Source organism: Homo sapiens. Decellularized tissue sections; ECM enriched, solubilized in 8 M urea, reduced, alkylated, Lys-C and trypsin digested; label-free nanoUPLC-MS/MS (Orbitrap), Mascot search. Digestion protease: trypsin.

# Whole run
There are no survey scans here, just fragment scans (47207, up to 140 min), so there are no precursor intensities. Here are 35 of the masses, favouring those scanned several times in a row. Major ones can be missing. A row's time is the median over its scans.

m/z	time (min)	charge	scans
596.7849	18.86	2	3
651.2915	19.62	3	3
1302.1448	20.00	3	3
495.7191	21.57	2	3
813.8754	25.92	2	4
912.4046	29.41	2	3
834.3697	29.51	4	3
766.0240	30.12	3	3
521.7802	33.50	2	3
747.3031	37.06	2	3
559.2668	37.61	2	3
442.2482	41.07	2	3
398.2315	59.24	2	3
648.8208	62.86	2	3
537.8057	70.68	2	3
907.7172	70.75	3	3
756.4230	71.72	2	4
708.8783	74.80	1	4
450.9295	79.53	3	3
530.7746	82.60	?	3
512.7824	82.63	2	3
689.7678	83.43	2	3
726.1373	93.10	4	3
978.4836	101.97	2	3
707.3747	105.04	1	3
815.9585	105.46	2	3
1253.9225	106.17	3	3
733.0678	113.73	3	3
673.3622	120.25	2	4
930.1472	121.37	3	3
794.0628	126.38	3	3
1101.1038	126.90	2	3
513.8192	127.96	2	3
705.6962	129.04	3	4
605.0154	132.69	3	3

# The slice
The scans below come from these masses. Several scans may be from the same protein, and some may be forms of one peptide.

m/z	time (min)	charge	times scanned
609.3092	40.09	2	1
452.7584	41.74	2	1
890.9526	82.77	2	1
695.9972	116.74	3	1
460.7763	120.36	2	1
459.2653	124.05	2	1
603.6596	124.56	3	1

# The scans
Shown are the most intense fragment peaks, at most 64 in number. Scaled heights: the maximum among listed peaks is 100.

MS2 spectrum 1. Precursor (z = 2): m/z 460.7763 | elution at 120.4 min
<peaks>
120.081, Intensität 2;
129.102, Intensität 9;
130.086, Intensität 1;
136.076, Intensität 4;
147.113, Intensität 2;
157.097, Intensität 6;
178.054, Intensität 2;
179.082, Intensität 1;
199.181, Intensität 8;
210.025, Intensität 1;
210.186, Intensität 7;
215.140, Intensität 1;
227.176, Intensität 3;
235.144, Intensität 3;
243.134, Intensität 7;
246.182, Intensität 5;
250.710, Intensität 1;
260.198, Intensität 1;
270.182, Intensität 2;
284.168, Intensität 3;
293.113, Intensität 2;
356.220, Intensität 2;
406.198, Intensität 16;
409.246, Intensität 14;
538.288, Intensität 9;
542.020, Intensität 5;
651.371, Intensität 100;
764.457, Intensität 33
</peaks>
Annotation: [(147.113, "y1 +K"), (246.182, "y2 +V"), (409.246, "y3 +Y"), (538.288, "y4 +E"), (651.371, "y5 +L"), (764.457, "y6 +L"), (129.102, "y1-H2O"), (130.086, "y1-NH3"), (199.181, "LL-CO internal"), (215.140, "LE-CO internal"), (227.176, "LL internal"), (243.134, "LE internal"), (293.113, "EY internal"), (356.220, "LLE internal"), (406.198, "LEY internal"), (136.076, "Y immonium")]
Candidate: RLLEYVK
Confidence: 0.90
Other candidates: none
Source protein: General transcription and DNA repair factor IIH helicase subunit XPD (ERCC2, P18074)

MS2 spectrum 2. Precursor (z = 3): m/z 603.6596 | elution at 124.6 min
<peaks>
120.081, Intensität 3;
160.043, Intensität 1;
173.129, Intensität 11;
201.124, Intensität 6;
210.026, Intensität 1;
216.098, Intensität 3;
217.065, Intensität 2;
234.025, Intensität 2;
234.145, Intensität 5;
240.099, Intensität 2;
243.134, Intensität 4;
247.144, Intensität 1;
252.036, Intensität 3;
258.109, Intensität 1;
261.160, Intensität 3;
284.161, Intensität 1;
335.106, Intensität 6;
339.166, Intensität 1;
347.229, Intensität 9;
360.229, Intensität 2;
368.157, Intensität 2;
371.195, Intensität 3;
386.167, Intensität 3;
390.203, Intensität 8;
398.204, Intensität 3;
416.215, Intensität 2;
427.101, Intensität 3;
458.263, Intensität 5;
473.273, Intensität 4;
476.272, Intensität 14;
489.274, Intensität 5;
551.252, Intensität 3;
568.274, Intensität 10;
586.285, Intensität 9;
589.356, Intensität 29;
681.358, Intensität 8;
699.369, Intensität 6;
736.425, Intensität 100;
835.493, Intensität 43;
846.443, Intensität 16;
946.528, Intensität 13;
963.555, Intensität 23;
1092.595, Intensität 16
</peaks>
Annotation: [(234.145, "y2 +SK"), (347.229, "y3 +L"), (476.272, "y4 +E"), (589.356, "y5 +L"), (736.425, "y6 +F"), (835.493, "y7 +V"), (963.555, "y8 +Q"), (1092.595, "y9 +E"), (201.124, "b2 +SL"), (416.215, "b4 +SQ"), (458.263, "y4-H2O"), (946.528, "y8-NH3"), (473.273, "y8-H2O++"), (398.204, "b4-H2O"), (586.285, "b6-H2O"), (699.369, "b7-H2O"), (173.129, "a2"), (216.098, "SQ internal"), (240.099, "EQ-H2O internal"), (243.134, "LE internal"), (247.144, "VF internal"), (258.109, "EQ internal"), (261.160, "FL internal"), (360.229, "VFL internal"), (371.195, "LEQ internal"), (390.203, "FLE internal"), (489.274, "VFLE internal"), (120.081, "F immonium")]
Candidate: SLSQSTLEQVFLELSK
Confidence: 0.99
Other candidates: none
Source protein: ABC-type organic anion transporter ABCA8 (ABCA8, O94911) (or a close relative)

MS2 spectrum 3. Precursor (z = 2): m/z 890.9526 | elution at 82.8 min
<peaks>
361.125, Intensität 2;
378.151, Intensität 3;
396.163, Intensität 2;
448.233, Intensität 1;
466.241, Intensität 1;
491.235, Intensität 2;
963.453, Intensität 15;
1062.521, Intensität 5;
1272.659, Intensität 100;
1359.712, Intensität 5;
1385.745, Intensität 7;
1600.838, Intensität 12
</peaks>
Annotation: [(963.453, "y8"), (1062.521, "y9 +V"), (1272.659, "y11 +PI"), (1385.745, "y12 +I"), (1600.838, "y15 +GGT"), (396.163, "b4"), (378.151, "b4-H2O"), (491.235, "b5-H2O")]
Candidate: (+43.01)-HGGTIPIVPTAEFQDR
Confidence: 0.40
Other candidates: none
Source protein: Glutamate dehydrogenase 1, mitochondrial (GLUD1, P00367), if the peptide is right

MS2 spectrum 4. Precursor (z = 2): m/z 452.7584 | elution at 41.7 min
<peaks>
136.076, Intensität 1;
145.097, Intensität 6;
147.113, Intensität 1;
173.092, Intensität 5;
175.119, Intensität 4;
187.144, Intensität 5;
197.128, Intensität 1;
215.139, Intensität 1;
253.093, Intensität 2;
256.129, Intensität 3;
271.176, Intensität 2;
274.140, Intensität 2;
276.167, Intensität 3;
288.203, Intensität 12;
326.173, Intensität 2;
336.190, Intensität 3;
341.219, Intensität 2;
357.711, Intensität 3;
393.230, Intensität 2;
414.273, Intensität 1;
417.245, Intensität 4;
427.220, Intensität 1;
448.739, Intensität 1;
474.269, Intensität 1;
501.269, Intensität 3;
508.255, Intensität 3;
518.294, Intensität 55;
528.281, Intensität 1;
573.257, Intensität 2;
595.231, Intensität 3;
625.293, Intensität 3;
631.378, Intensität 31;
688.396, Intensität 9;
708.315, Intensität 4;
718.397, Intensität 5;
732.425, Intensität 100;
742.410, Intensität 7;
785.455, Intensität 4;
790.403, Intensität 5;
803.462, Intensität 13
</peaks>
Annotation: [(175.119, "y1 +R"), (288.203, "y2 +I"), (417.245, "y3 +E"), (518.294, "y4 +T"), (631.378, "y5 +I"), (732.425, "y6 +T"), (803.462, "y7 +A"), (173.092, "b2 +TA"), (274.140, "b3 +T"), (271.176, "y2-NH3"), (501.269, "y4-NH3"), (357.711, "y6-H2O++"), (785.455, "y7-H2O"), (393.230, "y7-H2O++"), (256.129, "b3-H2O"), (145.097, "a2"), (187.144, "TI-CO internal"), (197.128, "TI-H2O internal"), (215.139, "TI internal")]
Candidate: TATITEIR
Confidence: 0.99
Other candidates: none
Source protein: Polyribonucleotide nucleotidyltransferase 1, mitochondrial (PNPT1, Q8TCS8)

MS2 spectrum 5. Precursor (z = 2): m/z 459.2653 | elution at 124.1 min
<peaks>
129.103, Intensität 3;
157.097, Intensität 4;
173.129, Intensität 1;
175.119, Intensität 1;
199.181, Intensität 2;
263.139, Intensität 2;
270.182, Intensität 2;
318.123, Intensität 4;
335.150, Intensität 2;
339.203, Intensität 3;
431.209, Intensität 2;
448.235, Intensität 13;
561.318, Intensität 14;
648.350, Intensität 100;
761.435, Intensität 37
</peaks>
Annotation: [(175.119, "y1 +R"), (335.150, "y2 +C(+57.02)"), (448.235, "y3 +L"), (561.318, "y4 +L"), (648.350, "y5 +S"), (761.435, "y6 +L"), (318.123, "y2-NH3"), (431.209, "y3-NH3")]
Candidate: RLSLLC(+57.02)R
Confidence: 0.90
Other candidates: none
Source protein: Phospholipid-transporting ATPase IK (ATP8B3, O60423) (or a close relative)

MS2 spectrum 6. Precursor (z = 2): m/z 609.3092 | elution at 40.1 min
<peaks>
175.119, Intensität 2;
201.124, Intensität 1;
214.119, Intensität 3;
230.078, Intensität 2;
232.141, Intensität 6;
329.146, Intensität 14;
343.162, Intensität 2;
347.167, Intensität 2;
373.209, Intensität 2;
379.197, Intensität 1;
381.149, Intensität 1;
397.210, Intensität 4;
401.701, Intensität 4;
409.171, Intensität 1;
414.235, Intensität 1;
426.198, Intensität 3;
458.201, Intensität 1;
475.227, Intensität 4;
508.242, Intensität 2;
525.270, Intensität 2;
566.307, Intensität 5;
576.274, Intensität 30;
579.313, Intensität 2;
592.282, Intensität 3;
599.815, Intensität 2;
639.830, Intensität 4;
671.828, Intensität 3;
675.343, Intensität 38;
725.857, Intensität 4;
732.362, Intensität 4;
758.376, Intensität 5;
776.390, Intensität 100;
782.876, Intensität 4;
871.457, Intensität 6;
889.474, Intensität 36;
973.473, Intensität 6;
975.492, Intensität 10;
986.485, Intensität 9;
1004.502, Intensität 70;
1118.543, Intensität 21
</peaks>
Annotation: [(175.119, "y1 +R"), (232.141, "y2 +G"), (347.167, "y3 +D"), (475.227, "y4 +Q"), (576.274, "y5 +T"), (675.343, "y6 +V"), (776.390, "y7 +T"), (889.474, "y8 +L"), (1004.502, "y9 +D"), (1118.543, "y10 +N"), (214.119, "b2 +VN"), (329.146, "b3 +D"), (871.457, "b8"), (986.485, "b9 +D"), (458.201, "y4-NH3"), (758.376, "y7-H2O"), (525.270, "b5-H2O"), (201.124, "TV internal"), (230.078, "ND internal"), (343.162, "NDL internal")]
Candidate: VNDLTVTQDGR
Confidence: 0.99
Other candidates: none
Source protein: Adipocyte plasma membrane-associated protein (APMAP, Q9HDC9)

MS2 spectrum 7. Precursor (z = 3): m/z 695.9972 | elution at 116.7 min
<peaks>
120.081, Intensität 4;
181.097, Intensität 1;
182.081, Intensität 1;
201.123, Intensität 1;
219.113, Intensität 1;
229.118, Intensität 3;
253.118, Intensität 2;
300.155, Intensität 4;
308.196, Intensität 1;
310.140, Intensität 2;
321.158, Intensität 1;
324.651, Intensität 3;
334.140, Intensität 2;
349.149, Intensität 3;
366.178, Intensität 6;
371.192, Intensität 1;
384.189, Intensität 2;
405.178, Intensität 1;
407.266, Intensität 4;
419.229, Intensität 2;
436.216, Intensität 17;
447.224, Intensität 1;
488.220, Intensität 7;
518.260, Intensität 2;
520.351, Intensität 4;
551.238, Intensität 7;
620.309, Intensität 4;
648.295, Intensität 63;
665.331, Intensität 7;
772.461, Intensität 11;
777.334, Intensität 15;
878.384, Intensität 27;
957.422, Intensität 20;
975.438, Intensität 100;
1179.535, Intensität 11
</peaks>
Annotation: [(436.216, "y4"), (551.238, "y5 +N(+0.98)"), (648.295, "y6 +P"), (324.651, "y6++"), (777.334, "y7 +E"), (878.384, "y8 +T"), (975.438, "y9 +P"), (488.220, "y9++"), (1179.535, "y11 +GF"), (229.118, "b2 +LD"), (300.155, "b3 +A"), (447.224, "b4 +F"), (665.331, "b6 +FA"), (957.422, "y9-H2O"), (201.123, "a2"), (419.229, "a4"), (219.113, "AF internal"), (334.140, "DAF internal"), (366.178, "AFF internal"), (371.192, "ALEG internal"), (120.081, "F immonium")]
Candidate: LDAFFALEGFPTEPN(+0.98)SSSR
Confidence: 0.98
Other candidates: none
Source protein: Extracellular superoxide dismutase [Cu-Zn] (SOD3, P08294)

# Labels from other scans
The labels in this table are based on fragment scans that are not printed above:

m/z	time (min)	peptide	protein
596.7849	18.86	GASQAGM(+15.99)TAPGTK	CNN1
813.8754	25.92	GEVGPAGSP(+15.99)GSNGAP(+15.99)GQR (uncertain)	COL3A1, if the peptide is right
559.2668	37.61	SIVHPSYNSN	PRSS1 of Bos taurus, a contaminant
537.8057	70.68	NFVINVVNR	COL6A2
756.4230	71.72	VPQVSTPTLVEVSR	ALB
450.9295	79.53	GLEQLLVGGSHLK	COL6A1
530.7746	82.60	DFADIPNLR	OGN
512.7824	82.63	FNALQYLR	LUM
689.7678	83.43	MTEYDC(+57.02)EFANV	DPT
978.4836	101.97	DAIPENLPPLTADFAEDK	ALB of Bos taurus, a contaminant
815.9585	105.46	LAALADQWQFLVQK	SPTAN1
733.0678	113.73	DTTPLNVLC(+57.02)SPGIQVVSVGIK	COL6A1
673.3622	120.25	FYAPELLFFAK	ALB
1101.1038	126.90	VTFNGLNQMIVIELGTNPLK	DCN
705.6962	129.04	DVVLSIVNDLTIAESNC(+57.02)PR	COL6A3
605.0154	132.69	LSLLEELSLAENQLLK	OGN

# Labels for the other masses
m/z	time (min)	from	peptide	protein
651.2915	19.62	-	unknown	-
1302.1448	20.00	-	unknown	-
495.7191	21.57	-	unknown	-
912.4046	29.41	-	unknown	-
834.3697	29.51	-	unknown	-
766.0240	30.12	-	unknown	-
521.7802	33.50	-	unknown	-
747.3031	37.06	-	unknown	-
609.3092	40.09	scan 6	VNDLTVTQDGR	APMAP
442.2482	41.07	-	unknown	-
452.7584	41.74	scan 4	TATITEIR	PNPT1
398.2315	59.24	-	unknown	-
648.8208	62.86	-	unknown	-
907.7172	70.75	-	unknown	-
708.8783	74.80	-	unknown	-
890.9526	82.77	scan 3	(+43.01)-HGGTIPIVPTAEFQDR (only a guess)	GLUD1, if the peptide is right
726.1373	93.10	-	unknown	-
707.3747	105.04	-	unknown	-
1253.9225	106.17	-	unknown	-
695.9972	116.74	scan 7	LDAFFALEGFPTEPN(+0.98)SSSR	SOD3
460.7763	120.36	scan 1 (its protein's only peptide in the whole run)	RLLEYVK	ERCC2 (rests on one peptide)
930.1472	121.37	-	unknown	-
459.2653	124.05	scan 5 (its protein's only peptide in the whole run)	RLSLLC(+57.02)R	ATP8B3 (or a close relative) (rests on one peptide)
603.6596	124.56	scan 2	SLSQSTLEQVFLELSK	ABCA8 (or a close relative)
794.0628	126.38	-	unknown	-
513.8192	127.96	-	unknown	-